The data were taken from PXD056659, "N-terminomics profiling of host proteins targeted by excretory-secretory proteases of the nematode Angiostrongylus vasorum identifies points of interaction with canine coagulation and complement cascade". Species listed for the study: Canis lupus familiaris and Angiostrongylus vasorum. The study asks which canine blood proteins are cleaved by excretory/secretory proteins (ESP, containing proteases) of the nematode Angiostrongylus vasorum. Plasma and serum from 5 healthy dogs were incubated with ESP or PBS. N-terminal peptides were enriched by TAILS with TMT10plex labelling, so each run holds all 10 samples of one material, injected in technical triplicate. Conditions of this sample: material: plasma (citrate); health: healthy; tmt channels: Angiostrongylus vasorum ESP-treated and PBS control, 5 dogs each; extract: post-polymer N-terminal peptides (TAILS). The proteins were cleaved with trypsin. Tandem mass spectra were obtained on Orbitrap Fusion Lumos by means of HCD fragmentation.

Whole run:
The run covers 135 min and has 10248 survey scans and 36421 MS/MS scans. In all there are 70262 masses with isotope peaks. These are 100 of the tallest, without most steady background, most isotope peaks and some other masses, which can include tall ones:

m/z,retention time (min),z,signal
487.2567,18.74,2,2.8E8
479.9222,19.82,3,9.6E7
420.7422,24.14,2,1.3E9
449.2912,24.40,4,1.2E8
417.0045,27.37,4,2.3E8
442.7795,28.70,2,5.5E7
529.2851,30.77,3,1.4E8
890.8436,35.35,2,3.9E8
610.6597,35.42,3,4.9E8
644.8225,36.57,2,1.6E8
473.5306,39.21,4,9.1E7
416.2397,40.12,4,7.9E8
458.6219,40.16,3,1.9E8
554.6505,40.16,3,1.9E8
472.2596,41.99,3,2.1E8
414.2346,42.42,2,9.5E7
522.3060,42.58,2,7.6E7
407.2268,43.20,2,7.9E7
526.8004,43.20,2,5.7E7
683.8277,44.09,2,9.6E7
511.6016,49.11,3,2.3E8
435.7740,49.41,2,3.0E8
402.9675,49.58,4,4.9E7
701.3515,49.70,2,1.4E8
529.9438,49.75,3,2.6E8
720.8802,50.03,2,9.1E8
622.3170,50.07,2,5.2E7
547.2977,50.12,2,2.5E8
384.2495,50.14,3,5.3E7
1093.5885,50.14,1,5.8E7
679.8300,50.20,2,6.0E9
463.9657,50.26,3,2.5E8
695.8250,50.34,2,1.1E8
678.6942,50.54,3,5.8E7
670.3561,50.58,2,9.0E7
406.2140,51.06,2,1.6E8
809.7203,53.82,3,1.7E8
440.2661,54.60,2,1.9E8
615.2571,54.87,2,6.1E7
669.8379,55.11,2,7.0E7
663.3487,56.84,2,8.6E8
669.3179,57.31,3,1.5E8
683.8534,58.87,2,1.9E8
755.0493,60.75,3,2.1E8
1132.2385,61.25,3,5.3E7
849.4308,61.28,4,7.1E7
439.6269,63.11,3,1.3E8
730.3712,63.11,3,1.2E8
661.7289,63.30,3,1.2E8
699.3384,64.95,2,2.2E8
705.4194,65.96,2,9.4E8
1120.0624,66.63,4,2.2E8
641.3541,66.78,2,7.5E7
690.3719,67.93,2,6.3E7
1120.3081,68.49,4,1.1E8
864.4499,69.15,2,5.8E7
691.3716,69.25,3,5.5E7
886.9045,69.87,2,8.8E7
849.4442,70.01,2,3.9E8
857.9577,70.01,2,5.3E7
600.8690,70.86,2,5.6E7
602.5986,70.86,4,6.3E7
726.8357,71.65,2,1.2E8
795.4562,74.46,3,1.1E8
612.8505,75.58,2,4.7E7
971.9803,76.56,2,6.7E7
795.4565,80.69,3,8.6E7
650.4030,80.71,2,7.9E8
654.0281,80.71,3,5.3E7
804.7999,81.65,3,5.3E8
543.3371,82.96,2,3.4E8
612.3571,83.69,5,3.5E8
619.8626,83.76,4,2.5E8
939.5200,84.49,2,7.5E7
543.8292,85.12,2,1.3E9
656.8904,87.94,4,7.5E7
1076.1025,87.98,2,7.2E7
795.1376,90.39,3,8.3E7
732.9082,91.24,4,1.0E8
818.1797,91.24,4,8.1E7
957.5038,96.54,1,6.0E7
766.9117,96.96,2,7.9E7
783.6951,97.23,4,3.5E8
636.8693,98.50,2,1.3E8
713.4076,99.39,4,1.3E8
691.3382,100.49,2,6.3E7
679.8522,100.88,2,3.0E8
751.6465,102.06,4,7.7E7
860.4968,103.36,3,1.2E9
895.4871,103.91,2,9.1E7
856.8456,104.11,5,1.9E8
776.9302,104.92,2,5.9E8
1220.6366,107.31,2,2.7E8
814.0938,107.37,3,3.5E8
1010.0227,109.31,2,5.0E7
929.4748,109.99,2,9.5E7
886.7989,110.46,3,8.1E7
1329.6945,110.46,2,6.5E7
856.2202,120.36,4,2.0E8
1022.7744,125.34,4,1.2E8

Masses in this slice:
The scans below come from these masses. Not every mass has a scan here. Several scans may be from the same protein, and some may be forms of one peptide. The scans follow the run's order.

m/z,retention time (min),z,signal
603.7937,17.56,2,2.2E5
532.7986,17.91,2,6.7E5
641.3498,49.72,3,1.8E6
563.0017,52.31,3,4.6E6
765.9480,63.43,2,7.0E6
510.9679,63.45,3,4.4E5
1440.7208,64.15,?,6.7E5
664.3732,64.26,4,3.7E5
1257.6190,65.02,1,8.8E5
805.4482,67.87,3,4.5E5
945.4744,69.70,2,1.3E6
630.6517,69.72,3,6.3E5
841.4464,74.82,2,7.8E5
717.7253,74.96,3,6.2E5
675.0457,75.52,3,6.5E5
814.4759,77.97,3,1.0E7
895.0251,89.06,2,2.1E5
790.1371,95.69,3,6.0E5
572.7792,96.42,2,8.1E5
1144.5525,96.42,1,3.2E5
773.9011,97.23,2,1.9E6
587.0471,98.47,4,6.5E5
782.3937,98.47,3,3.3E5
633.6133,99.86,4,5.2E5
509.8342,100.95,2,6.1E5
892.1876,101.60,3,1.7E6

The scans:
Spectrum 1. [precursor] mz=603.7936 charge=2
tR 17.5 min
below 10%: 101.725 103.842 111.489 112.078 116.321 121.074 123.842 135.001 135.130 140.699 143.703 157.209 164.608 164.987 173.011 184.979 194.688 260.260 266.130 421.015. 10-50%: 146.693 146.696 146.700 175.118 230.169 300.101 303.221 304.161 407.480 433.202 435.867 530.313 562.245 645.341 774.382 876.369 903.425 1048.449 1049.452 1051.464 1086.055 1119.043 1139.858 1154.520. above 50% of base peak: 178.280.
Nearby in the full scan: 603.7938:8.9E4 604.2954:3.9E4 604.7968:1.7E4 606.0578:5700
Assignments:
y1 175.118
intact tag 230.169
a1 303.221
y2 304.161
y3 433.202
b3 530.313
y4 562.245
b4 645.341
b5 774.382
y7 876.369
b6 903.425
Peptide: (+229.16)-TAQDEEER [very strong]
Protein: Joining chain of multimeric IgA and IgM (JCHAIN, A0A8C0Q3V1, Canis lupus)

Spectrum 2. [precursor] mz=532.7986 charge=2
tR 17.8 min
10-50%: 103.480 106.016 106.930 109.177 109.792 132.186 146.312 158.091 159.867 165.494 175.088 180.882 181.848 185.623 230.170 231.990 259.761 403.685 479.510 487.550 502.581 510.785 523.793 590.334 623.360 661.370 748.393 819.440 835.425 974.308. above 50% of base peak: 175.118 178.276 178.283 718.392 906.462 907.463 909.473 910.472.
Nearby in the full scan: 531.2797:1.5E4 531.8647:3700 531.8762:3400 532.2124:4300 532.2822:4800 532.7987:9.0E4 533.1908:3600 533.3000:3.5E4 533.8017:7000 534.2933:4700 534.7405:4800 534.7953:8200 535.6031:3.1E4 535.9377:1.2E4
Assignments:
y1-NH3 158.091
y1 175.118
intact tag 230.170
prec-H2O^2 523.793
b4 590.334
b5 661.370
b6 718.392
y8 748.393
b7 819.440
Peptide: (+229.16)-STATAGTAR [very strong]
Protein: Complement C5 (C5, A0A8I3NVC1, Canis lupus)

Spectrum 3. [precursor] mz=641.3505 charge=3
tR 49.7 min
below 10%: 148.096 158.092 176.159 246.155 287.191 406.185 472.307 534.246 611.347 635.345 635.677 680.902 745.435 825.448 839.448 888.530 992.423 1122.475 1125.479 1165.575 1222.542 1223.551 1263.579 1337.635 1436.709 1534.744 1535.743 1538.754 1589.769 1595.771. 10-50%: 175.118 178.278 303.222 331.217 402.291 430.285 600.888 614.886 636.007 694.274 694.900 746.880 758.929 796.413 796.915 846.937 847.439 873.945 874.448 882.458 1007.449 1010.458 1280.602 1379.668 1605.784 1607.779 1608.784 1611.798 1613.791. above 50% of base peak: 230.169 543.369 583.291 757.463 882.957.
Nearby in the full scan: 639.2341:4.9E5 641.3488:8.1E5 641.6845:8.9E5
Assignments:
y1-NH3 158.092
y1 175.118
intact tag 230.169
y2 246.155
a1 303.222
b1 331.217
a2 402.291
y3 406.185
b2 430.285
internal NK(+229.16) 472.307
y4 534.246
b3 543.369
y7^2 583.291
b7^2 614.886
prec-H2O^3 635.345
prec-NH3^3 635.677
prec-NH3^3 13C 636.007
y5 694.274
b8^2 694.900
y10^2 746.880
b5 757.463
b9^2 758.929
y11^2 796.413
y11^2 13C 796.915
y7 1165.575
y8-NH3 1263.579
y8 1280.602
y9 1379.668
Peptide: (+229.16)-TVLVDNK(+229.16)C(+57.02)QC(+57.02)AR [very strong]
Protein: Joining chain of multimeric IgA and IgM (JCHAIN, A0A8C0Q3V1, Canis lupus)

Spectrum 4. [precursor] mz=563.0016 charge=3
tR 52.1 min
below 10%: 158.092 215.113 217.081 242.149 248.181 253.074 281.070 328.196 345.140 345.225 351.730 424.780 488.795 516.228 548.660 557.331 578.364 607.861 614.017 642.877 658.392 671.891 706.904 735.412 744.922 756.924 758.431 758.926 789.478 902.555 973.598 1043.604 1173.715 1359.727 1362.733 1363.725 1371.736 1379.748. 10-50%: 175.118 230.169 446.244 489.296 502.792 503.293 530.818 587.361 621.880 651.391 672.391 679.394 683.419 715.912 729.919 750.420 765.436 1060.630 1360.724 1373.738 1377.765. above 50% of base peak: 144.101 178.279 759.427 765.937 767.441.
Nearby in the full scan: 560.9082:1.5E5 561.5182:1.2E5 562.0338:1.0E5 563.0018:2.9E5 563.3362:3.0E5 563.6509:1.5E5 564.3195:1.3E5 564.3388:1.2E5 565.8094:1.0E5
Assignments:
y1-NH3 158.092
y1 175.118
y2-NH3 215.113
intact tag 230.169
y3-NH3 328.196
y3 345.225
b2 446.244
b5^2 502.792
prec-NH3^3 557.331
b7^2 607.861
b8^2 671.891
y6 683.419
Peptide: (+229.16)-TDSNK(+229.16)PLQLGR [strong]
Protein: Complement C5 (C5, A0A8I3NVC1, Canis lupus)

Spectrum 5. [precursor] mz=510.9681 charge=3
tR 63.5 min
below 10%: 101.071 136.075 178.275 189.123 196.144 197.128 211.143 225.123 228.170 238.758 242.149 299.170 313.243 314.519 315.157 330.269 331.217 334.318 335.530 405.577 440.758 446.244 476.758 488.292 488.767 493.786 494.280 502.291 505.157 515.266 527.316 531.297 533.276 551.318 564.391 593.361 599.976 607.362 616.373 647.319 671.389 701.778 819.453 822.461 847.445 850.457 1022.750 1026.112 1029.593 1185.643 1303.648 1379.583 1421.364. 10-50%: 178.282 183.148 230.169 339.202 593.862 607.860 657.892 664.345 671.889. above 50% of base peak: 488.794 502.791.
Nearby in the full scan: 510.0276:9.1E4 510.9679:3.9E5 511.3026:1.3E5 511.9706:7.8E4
Against scan 4, this peptide measures about 156.10 Da lighter. Shared peaks include scan 4's b2, b5^2, b7^2 and b8^2. Moved by the same mass: scan 4's y3 to 189.123 (y2 here), y6 to 527.316 (y5 here).
Assignments:
immonium Q 101.071
y2 189.123
intact tag 230.169
y3-H2O 299.170
b1 331.217
internal PLQ 339.202
b2 446.244
b5-H2O^2 493.786
b5-NH3^2 494.280
b5^2 502.791
b3-H2O 515.266
y5 527.316
b3 533.276
b6^2 551.318
b7^2 607.860
b4 647.319
b8^2 671.889
Peptide: (+229.16)-TDSNK(+229.16)PLQLG [very strong]
Protein: Complement C5 (C5, A0A8I3NVC1, Canis lupus)

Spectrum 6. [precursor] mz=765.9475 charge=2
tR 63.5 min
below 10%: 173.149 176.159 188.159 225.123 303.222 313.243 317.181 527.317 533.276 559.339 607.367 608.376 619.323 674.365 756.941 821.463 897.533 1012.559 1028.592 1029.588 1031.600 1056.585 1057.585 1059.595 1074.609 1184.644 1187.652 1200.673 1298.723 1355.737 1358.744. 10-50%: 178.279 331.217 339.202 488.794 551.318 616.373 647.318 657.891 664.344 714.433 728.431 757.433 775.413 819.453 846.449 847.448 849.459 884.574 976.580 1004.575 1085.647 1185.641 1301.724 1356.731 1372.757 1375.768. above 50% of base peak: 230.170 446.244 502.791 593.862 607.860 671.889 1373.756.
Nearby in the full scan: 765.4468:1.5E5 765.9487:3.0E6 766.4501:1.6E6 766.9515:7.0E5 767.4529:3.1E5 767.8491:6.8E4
The same neutral mass as scan 5, in a different charge state and at about the same time. The peaks in common include that scan's b2, b3, b4, b5^2, b6^2, b7^2, b8^2 and y5.
Assignments:
intact tag 230.170
a1 303.222
y3 317.181
b1 331.217
internal PLQ 339.202
b2 446.244
b5^2 502.791
y5 527.317
b3 533.276
b6^2 551.318
internal SNK(+229.16) 559.339
b7^2 607.860
a4 619.323
b4 647.318
b8^2 671.889
internal DSNK(+229.16) 674.365
b9^2 728.431
prec-H2O^2 756.941
prec-NH3^2 757.433
y6 884.574
a5 976.580
b5 1004.575
y8 1085.647
y9 1200.673
Peptide: (+229.16)-TDSNK(+229.16)PLQLG [very strong]
Protein: Complement C5 (C5, A0A8I3NVC1, Canis lupus)

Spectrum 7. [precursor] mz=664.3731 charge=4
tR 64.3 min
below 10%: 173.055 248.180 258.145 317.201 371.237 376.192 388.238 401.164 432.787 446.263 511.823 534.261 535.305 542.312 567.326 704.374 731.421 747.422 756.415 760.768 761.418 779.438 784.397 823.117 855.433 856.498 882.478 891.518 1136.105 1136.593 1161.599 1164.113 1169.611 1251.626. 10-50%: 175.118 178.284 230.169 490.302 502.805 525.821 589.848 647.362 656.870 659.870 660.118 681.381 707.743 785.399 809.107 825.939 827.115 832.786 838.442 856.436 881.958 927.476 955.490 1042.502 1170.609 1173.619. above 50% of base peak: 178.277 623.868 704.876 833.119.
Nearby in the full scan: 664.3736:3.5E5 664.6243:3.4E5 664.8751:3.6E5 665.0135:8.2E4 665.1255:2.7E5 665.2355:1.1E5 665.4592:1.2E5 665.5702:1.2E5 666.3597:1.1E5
Assignments:
y1 175.118
intact tag 230.169
b1 317.201
y4 376.192
b2 388.238
y7^2 446.263
b5^2 490.302
y8^2 502.805
b6^2 525.821
y6 534.261
y9^2 567.326
b7^2 589.848
y10^2 623.868
b8^2 647.362
prec-H2O^4 659.870
prec-NH3^4 660.118
y11^2 681.381
b9^2 704.876
b13^3 707.743
b14^3 731.421
y17^3 756.415
b10^2 761.418
b16^3 779.438
b11^2 825.939
y14^2 838.442
y15^2 881.958
b12^2 882.478
y7 891.518
y16^2 955.490
Peptide: (+229.16)-SAK(+229.16)FSAQDDIEIK(+229.16)ASGSGR [very strong]
Protein: Complement C3 (LOC484960, A0A8C0P4C6, Canis lupus)

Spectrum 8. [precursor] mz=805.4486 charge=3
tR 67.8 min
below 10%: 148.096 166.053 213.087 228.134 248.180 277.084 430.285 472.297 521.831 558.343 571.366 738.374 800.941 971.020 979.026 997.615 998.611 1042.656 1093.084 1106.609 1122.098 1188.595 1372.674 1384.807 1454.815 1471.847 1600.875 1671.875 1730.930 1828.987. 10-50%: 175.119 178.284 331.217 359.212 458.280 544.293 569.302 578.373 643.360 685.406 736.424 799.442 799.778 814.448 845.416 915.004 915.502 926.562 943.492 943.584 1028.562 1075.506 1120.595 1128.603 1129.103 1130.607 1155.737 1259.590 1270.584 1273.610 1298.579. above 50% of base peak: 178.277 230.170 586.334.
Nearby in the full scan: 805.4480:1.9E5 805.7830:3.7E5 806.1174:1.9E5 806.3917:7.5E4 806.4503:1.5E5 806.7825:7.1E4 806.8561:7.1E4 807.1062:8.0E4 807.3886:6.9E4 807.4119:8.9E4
Assignments:
y1 175.119
internal VQ 228.134
intact tag 230.170
a1 331.217
b1 359.212
a2 430.285
b2 458.280
y7^2 472.297
y8^2 521.831
a3 558.343
y9^2 578.373
b3 586.334
y13^2 736.424
prec-H2O^3 799.442
prec-H2O^3 13C 799.778
y14^2 800.941
b5 814.448
b13^2 915.004
b13^2 13C 915.502
y7-NH3 926.562
b6 943.492
y7 943.584
y17^2 979.026
y18^2 1028.562
y8 1042.656
y9 1155.737
b10 1259.590
b11 1372.674
y12 1384.807
y13-NH3 1454.815
y13 1471.847
y14 1600.875
b13 1828.987
Peptide: (+229.16)-EVQLDESGGDLVK(+229.16)PGGSLR [moderate]

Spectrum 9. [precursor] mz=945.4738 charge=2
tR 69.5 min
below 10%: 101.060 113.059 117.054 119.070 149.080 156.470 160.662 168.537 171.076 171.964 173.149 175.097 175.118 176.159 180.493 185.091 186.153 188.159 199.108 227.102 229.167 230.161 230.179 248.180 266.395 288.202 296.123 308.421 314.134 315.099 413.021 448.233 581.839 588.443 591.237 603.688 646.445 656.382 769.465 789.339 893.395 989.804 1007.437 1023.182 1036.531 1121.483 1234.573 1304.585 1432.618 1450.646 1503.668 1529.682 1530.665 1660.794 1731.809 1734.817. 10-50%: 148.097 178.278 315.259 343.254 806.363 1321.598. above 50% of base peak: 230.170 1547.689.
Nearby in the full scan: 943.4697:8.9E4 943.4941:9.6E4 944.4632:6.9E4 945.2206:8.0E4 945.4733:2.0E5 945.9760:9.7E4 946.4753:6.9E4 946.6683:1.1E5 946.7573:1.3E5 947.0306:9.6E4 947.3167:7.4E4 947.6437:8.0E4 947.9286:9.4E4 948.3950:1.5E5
Assignments:
y1 175.118
internal SP 185.091
internal PT 199.108
internal PE 227.102
intact tag 230.170
y2 288.202
internal PES-H2O 296.123
internal PES 314.134
a1 315.259
b1 343.254
y3 448.233
y4-NH3 591.237
b4 656.382
b5 769.465
y6-NH3 789.339
y6 806.363
y7 893.395
y8 1007.437
y9 1121.483
y10 1234.573
y11 1321.598
y12-H2O 1432.618
y12 1450.646
y13-H2O 1529.682
y13-NH3 1530.665
y13 1547.689
Peptide: (+229.16)-IPESLNNSPTC(+57.02)C(+57.02)LR [very strong]
Protein: C-C motif chemokine (CCL16, A0A8I3N166, Canis lupus)

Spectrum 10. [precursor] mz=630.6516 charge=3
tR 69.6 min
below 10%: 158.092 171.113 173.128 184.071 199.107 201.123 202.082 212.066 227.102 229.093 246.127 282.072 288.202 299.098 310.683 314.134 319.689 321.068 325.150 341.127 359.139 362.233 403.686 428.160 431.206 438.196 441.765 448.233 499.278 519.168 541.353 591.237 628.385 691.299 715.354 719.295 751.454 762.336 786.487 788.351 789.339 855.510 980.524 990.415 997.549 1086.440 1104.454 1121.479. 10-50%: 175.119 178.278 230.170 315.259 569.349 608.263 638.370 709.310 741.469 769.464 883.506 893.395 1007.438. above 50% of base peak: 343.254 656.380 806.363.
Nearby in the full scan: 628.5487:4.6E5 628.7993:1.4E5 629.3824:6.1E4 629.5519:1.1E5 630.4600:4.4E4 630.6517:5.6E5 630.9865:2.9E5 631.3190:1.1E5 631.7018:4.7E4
Same neutral mass as scan 9, at another charge and at about the same time. Recurring here: scan 9's b5, y1, y2, y3, y6, y7, y8 and y9.
Assignments:
y1-NH3 158.092
internal PT-CO 171.113
internal SL-CO 173.128
y1 175.119
internal NS-H2O 184.071
internal PT 199.107
internal SL 201.123
internal NS 202.082
internal PE 227.102
internal NN 229.093
intact tag 230.170
y2 288.202
internal PES 314.134
a1 315.259
internal C(+57.02)C(+57.02) 321.068
internal PTC(+57.02)-H2O 341.127
b1 343.254
internal PTC(+57.02) 359.139
y6^2 403.686
y3-NH3 431.206
y7-H2O^2 438.196
y3 448.233
internal PTC(+57.02)C(+57.02) 519.168
a3 541.353
b3 569.349
y4-NH3 591.237
y4 608.263
a4 628.385
b4-H2O 638.370
b4 656.380
y5-H2O 691.299
y5 709.310
a5 741.469
b5-H2O 751.454
b5 769.464
y6-H2O 788.351
y6-NH3 789.339
y6 806.363
a6 855.510
b6 883.506
y7 893.395
b7-NH3 980.524
y8-NH3 990.415
b7 997.549
y8 1007.438
y9-NH3 1104.454
y9 1121.479
Peptide: (+229.16)-IPESLNNSPTC(+57.02)C(+57.02)LR [very strong]
Protein: C-C motif chemokine (CCL16, A0A8I3N166, Canis lupus)

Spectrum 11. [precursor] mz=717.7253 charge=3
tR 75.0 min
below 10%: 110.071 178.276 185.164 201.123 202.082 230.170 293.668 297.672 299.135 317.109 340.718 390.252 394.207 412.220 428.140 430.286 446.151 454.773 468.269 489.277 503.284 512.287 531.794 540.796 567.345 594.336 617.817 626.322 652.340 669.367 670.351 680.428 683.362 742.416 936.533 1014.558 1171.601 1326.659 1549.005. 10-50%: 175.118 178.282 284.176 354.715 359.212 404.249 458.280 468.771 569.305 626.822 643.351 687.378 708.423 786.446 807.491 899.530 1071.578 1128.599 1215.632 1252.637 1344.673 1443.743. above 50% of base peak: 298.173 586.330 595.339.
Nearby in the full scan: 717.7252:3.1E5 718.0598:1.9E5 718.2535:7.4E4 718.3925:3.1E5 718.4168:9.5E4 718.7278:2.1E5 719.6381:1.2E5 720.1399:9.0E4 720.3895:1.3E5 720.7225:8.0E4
Assignments: -
Peptide: no confident match

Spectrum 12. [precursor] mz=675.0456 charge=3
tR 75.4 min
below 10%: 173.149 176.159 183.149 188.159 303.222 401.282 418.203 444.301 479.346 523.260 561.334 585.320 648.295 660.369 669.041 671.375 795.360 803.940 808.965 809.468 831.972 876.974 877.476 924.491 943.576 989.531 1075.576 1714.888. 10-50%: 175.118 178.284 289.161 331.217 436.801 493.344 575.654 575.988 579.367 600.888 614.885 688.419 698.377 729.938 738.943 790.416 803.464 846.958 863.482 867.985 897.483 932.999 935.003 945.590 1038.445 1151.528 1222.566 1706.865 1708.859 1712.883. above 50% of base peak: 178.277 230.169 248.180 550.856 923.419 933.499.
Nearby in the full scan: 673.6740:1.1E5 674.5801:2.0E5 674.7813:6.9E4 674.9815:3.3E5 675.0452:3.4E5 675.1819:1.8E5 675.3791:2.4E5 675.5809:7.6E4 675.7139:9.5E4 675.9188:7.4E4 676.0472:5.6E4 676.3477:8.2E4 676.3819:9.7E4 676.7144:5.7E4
Assignments:
y1 175.118
intact tag 230.169
y2 289.161
a1 303.222
b1 331.217
b3^2 401.282
y3 418.203
b4^2 436.801
b2 444.301
b5^2 493.344
b6^2 550.856
b7^2 579.367
b8^2 614.885
y5 648.295
prec-H2O^3 669.041
b9^2 688.419
b10-H2O^2 729.938
b10^2 738.943
y12^2 790.416
y6 795.360
b11^2 803.464
y13^2 846.958
b12^2 867.985
y8 923.419
y9 1038.445
y10 1151.528
y11 1222.566
Peptide: (+229.16)-TIK(+229.16)ALDGAFTEENR [very strong]
Protein: Talin 1 (TLN1, A0A8C0SER8, Canis lupus)

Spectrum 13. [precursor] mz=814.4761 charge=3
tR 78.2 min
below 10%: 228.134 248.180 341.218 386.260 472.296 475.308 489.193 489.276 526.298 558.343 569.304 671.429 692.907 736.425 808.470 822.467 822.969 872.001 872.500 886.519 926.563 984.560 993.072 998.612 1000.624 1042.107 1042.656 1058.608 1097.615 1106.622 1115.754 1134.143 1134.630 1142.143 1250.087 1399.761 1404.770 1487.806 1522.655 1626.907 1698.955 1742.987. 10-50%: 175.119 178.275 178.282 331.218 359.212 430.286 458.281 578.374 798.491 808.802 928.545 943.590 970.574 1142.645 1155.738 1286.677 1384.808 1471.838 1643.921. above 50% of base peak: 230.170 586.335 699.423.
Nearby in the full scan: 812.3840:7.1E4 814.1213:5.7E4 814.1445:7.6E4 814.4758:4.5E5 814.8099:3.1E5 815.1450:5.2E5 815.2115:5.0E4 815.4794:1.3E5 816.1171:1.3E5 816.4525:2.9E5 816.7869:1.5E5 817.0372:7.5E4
Assignments:
y1 175.119
internal QV 228.134
intact tag 230.170
internal LQV 341.218
a2 430.286
b2 458.281
a3 558.343
b3-NH3 569.304
b6^2 578.374
b3 586.335
b5 798.491
prec-H2O^3 808.470
prec-NH3^3 808.802
y12^2 822.467
y12^2 13C 822.969
y14^2 928.545
b16^2 1134.143
b6 1155.738
y11 1286.677
y12-NH3 1626.907
y12 1643.921
Peptide: (+229.16)-DLQVLK(+229.16)PEPNLLYGDLR [very weak]; (+229.16)-DLQLVK(+229.16)PEPNLLYGDLR [very weak]
The peaks leave doubt about the order of one residue pair.
Protein: Polymeric immunoglobulin receptor (PIGR, A0A8C0NZ07, Canis lupus), if the peptide is right

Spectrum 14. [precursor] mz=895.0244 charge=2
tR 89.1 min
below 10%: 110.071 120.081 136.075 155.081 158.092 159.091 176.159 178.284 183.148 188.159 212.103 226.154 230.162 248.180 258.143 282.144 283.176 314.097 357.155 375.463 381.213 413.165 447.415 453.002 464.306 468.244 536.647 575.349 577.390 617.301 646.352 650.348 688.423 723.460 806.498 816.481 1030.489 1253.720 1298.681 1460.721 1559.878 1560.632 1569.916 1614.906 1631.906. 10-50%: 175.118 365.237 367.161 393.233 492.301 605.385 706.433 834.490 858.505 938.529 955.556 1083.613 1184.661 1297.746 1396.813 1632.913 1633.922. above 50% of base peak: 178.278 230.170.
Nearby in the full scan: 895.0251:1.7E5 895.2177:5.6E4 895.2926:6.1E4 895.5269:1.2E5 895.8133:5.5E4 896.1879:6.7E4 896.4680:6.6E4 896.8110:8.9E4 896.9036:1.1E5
Assignments:
immonium Y 136.075
y1-NH3 158.092
y1 175.118
intact tag 230.170
internal VAS 258.143
a1 365.237
internal PSVP 381.213
b1 393.233
a2 464.306
b2 492.301
y5 575.349
a6 806.498
b6-H2O 816.481
b6 834.490
y8 858.505
y9-NH3 938.529
y9 955.556
y13 1297.746
y14 1396.813
Peptide: (+229.16)-YVASALPSVPVTSLR [weak]; (+229.16)-VYASALPSVPVTSLR [very weak]
The peaks leave doubt about the order of one residue pair.

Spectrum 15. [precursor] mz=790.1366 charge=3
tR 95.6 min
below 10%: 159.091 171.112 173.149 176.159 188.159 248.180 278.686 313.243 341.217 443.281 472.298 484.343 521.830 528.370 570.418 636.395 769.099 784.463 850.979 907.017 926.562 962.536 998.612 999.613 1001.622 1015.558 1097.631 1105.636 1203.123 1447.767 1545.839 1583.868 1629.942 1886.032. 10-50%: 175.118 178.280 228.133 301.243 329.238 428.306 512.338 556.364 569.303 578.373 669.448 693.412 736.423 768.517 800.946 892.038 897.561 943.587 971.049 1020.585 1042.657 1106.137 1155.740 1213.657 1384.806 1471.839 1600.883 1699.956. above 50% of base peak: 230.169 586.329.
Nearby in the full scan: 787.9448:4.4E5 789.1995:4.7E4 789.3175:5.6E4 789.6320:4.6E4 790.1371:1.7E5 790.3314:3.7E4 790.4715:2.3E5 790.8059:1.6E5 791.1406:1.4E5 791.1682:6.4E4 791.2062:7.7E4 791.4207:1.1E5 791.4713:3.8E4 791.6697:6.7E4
Assignments:
y1 175.118
intact tag 230.169
internal VQL 341.217
y7^2 472.298
internal K(+229.16)PG 512.338
y8^2 521.830
internal LVK(+229.16) 570.418
y9^2 578.373
y13^2 736.423
prec-NH3^3 784.463
b13^2 892.038
b6 897.561
y7-NH3 926.562
y7 943.587
y8 1042.657
y9 1155.740
b10 1213.657
y12 1384.806
y13 1471.839
Peptide: (+229.16)-EVQLVVSGGDLVK(+229.16)PGGSLR [very weak]

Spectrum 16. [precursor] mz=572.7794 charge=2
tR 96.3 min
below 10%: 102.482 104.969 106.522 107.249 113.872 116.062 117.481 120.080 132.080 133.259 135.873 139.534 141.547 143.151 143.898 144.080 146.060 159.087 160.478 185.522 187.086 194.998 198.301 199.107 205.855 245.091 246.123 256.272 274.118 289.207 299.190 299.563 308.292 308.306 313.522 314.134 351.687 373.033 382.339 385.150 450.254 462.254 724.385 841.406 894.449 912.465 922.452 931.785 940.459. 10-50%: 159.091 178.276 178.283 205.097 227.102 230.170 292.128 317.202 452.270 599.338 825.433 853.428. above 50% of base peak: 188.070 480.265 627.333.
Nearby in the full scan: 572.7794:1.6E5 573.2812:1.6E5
Assignments:
immonium F 120.080
immonium W 159.091
y1-H2O 187.086
internal PE-CO 199.107
y1 205.097
internal PE 227.102
intact tag 230.170
y2-H2O 274.118
a1 289.207
y2 292.128
internal PES 314.134
b1 317.202
a2 452.270
b2-H2O 462.254
b2 480.265
a3 599.338
b3 627.333
b4 724.385
a5 825.433
b5 853.428
a6 912.465
b6-H2O 922.452
b6 940.459
Peptide: (+229.16)-SYFPESW [very strong]
Protein: Complement C5 (C5, A0A8I3NVC1, Canis lupus)

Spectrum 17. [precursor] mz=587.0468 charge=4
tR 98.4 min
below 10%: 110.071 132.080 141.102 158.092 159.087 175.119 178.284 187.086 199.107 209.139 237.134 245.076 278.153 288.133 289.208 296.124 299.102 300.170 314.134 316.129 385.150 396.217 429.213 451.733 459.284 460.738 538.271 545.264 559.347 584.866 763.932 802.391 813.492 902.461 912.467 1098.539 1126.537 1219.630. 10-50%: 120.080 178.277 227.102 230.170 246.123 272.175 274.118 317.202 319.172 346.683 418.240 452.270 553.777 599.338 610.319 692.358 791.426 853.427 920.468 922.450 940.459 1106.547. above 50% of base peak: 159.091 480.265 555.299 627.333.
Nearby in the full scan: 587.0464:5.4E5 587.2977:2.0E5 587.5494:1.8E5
Compared with scan 16, the neutral mass is about 1200.61 Da heavier. Recurring here: scan 16's b1, b2, b3, b5 and b6.
Assignments:
immonium H 110.071
immonium F 120.080
y1-NH3 158.092
immonium W 159.091
y1 175.119
internal PE-CO 199.107
internal VH-CO 209.139
internal PE 227.102
intact tag 230.170
internal VH 237.134
internal SW-CO 246.123
internal WL-CO 272.175
internal SW 274.118
y5^2 278.153
internal WE-CO 288.133
a1 289.208
internal PES-H2O 296.124
internal WL 300.170
internal PES 314.134
internal WE 316.129
b1 317.202
y3 319.172
y6^2 346.683
y7^2 396.217
y4 418.240
internal LWE 429.213
y8-H2O^2 451.733
a2 452.270
y8^2 460.738
b2 480.265
y5-NH3 538.271
y9-NH3^2 545.264
y9^2 553.777
y5 555.299
a3 599.338
y10^2 610.319
b3 627.333
y6 692.358
y7 791.426
y13-H2O^2 802.391
b5 853.427
y8-H2O 902.461
a6 912.467
y8 920.468
b6-H2O 922.450
b6 940.459
a7 1098.539
y9 1106.547
b7 1126.537
y10 1219.630
Peptide: (+229.16)-SYFPESWLWEVHHVSGR [very strong]
Protein: Complement C5 (C5, A0A8I3NVC1, Canis lupus)

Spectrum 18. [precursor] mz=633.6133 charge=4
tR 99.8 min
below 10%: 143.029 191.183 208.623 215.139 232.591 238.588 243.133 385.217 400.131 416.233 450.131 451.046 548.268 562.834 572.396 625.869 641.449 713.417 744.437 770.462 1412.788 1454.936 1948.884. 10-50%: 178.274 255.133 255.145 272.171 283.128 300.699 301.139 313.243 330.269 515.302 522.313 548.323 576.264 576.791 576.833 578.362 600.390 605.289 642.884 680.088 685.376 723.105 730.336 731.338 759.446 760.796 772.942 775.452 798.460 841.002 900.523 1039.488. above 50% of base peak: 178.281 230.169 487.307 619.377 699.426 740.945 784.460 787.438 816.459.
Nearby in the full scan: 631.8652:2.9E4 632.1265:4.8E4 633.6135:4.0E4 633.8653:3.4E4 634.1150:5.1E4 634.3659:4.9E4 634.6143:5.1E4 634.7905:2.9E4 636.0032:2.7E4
Assignments:
intact tag 230.169
b7^2 522.313
a4 572.396
b4 600.390
b5-H2O 713.417
Peptide: (+229.16)-TVVAMRRLTLSPAN(+0.98)HFMK(+229.16) [very weak]
Protein: Complement C3 (LOC484960, A0A8C0P4C6, Canis lupus), if the peptide is right

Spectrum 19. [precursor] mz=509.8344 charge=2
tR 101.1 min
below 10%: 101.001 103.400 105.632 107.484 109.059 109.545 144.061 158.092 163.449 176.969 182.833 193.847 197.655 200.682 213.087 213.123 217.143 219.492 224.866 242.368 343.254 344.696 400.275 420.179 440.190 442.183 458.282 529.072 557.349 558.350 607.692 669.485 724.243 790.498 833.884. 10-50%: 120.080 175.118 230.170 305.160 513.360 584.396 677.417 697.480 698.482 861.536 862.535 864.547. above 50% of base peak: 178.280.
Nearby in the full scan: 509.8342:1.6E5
Assignments:
immonium F 120.080
y1-NH3 158.092
y1 175.118
intact tag 230.170
y2-NH3 305.160
b1 343.254
b2 400.275
b3 513.360
b4 584.396
a5 669.485
b5 697.480
Peptide: (+229.16)-LGLALFR [very strong]
Protein: Paraoxonase (PON1, A0A8C0NUH5, Canis lupus)

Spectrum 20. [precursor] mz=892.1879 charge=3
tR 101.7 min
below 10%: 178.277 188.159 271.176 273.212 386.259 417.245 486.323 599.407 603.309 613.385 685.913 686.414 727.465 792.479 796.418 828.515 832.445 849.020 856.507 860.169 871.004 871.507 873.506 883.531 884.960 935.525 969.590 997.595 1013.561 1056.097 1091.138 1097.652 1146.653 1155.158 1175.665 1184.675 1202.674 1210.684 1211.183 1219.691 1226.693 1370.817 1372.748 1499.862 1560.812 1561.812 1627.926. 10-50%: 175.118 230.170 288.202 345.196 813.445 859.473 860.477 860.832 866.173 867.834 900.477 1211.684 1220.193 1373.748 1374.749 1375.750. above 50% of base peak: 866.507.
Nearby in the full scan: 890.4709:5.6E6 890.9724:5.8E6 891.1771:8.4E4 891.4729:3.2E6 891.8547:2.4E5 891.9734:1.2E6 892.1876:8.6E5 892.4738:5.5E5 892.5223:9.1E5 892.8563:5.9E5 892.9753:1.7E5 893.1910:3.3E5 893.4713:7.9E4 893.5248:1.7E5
Assignments:
y1 175.118
intact tag 230.170
b6^2 685.913
b6^2 13C 686.414
b9^2 871.507
b6 1370.817
b7 1499.862
Peptide: (+229.16)-SK(+229.16)SK(+229.16)DHEELSLVASEAVR as its M+2 isotope [very weak]
Protein: Carboxypeptidase B2 (CPB2, A0A8C0SRM1, Canis lupus), if the peptide is right

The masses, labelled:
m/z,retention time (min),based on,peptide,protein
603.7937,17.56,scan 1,(+229.16)-TAQDEEER,JCHAIN
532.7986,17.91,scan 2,(+229.16)-STATAGTAR,Complement C5 (A0A8I3NVC1)
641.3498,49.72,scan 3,(+229.16)-TVLVDNK(+229.16)C(+57.02)QC(+57.02)AR,JCHAIN
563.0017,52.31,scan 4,(+229.16)-TDSNK(+229.16)PLQLGR,Complement C5 (A0A8I3NVC1)
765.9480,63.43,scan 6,(+229.16)-TDSNK(+229.16)PLQLG,Complement C5 (A0A8I3NVC1)
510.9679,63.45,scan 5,(+229.16)-TDSNK(+229.16)PLQLG,Complement C5 (A0A8I3NVC1)
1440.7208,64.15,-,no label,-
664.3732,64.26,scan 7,(+229.16)-SAK(+229.16)FSAQDDIEIK(+229.16)ASGSGR,Complement C3 (A0A8C0P4C6)
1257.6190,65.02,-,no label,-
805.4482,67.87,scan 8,(+229.16)-EVQLDESGGDLVK(+229.16)PGGSLR (uncertain),-
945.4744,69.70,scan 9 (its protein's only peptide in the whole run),(+229.16)-IPESLNNSPTC(+57.02)C(+57.02)LR,CCL16 (rests on one peptide)
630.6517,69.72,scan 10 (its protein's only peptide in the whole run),(+229.16)-IPESLNNSPTC(+57.02)C(+57.02)LR,CCL16 (rests on one peptide)
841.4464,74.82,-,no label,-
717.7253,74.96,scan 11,no label,-
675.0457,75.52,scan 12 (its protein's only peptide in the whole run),(+229.16)-TIK(+229.16)ALDGAFTEENR,TLN1 (rests on one peptide)
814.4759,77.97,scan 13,(+229.16)-DLQVLK(+229.16)PEPNLLYGDLR (only a guess),"PIGR, if the peptide is right"
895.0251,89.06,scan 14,(+229.16)-YVASALPSVPVTSLR (uncertain),-
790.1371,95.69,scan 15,(+229.16)-EVQLVVSGGDLVK(+229.16)PGGSLR (only a guess),-
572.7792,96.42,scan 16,(+229.16)-SYFPESW,Complement C5 (A0A8I3NVC1)
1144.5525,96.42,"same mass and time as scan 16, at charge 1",(+229.16)-SYFPESW,Complement C5 (A0A8I3NVC1)
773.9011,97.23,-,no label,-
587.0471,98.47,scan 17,(+229.16)-SYFPESWLWEVHHVSGR,Complement C5 (A0A8I3NVC1)
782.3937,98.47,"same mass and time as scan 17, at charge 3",(+229.16)-SYFPESWLWEVHHVSGR,Complement C5 (A0A8I3NVC1)
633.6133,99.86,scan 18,(+229.16)-TVVAMRRLTLSPAN(+0.98)HFMK(+229.16) (only a guess),"Complement C3 (A0A8C0P4C6), if the peptide is right"
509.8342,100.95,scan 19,(+229.16)-LGLALFR,PON1
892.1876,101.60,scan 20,(+229.16)-SK(+229.16)SK(+229.16)DHEELSLVASEAVR as its M+2 isotope (only a guess),"CPB2, if the peptide is right"

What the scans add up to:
- Scans 1 and 3: 2 peptides of Joining chain of multimeric IgA and IgM (JCHAIN, A0A8C0Q3V1, Canis lupus). These scans cover residues 22-41 of its 159 residues.
- Scans 2, 4, 5, 6, 16 and 17: 5 peptides of Complement C5 (C5, A0A8I3NVC1, Canis lupus). These scans cover residues 740-750, 766-782 and 1238-1246 of its 1680 residues.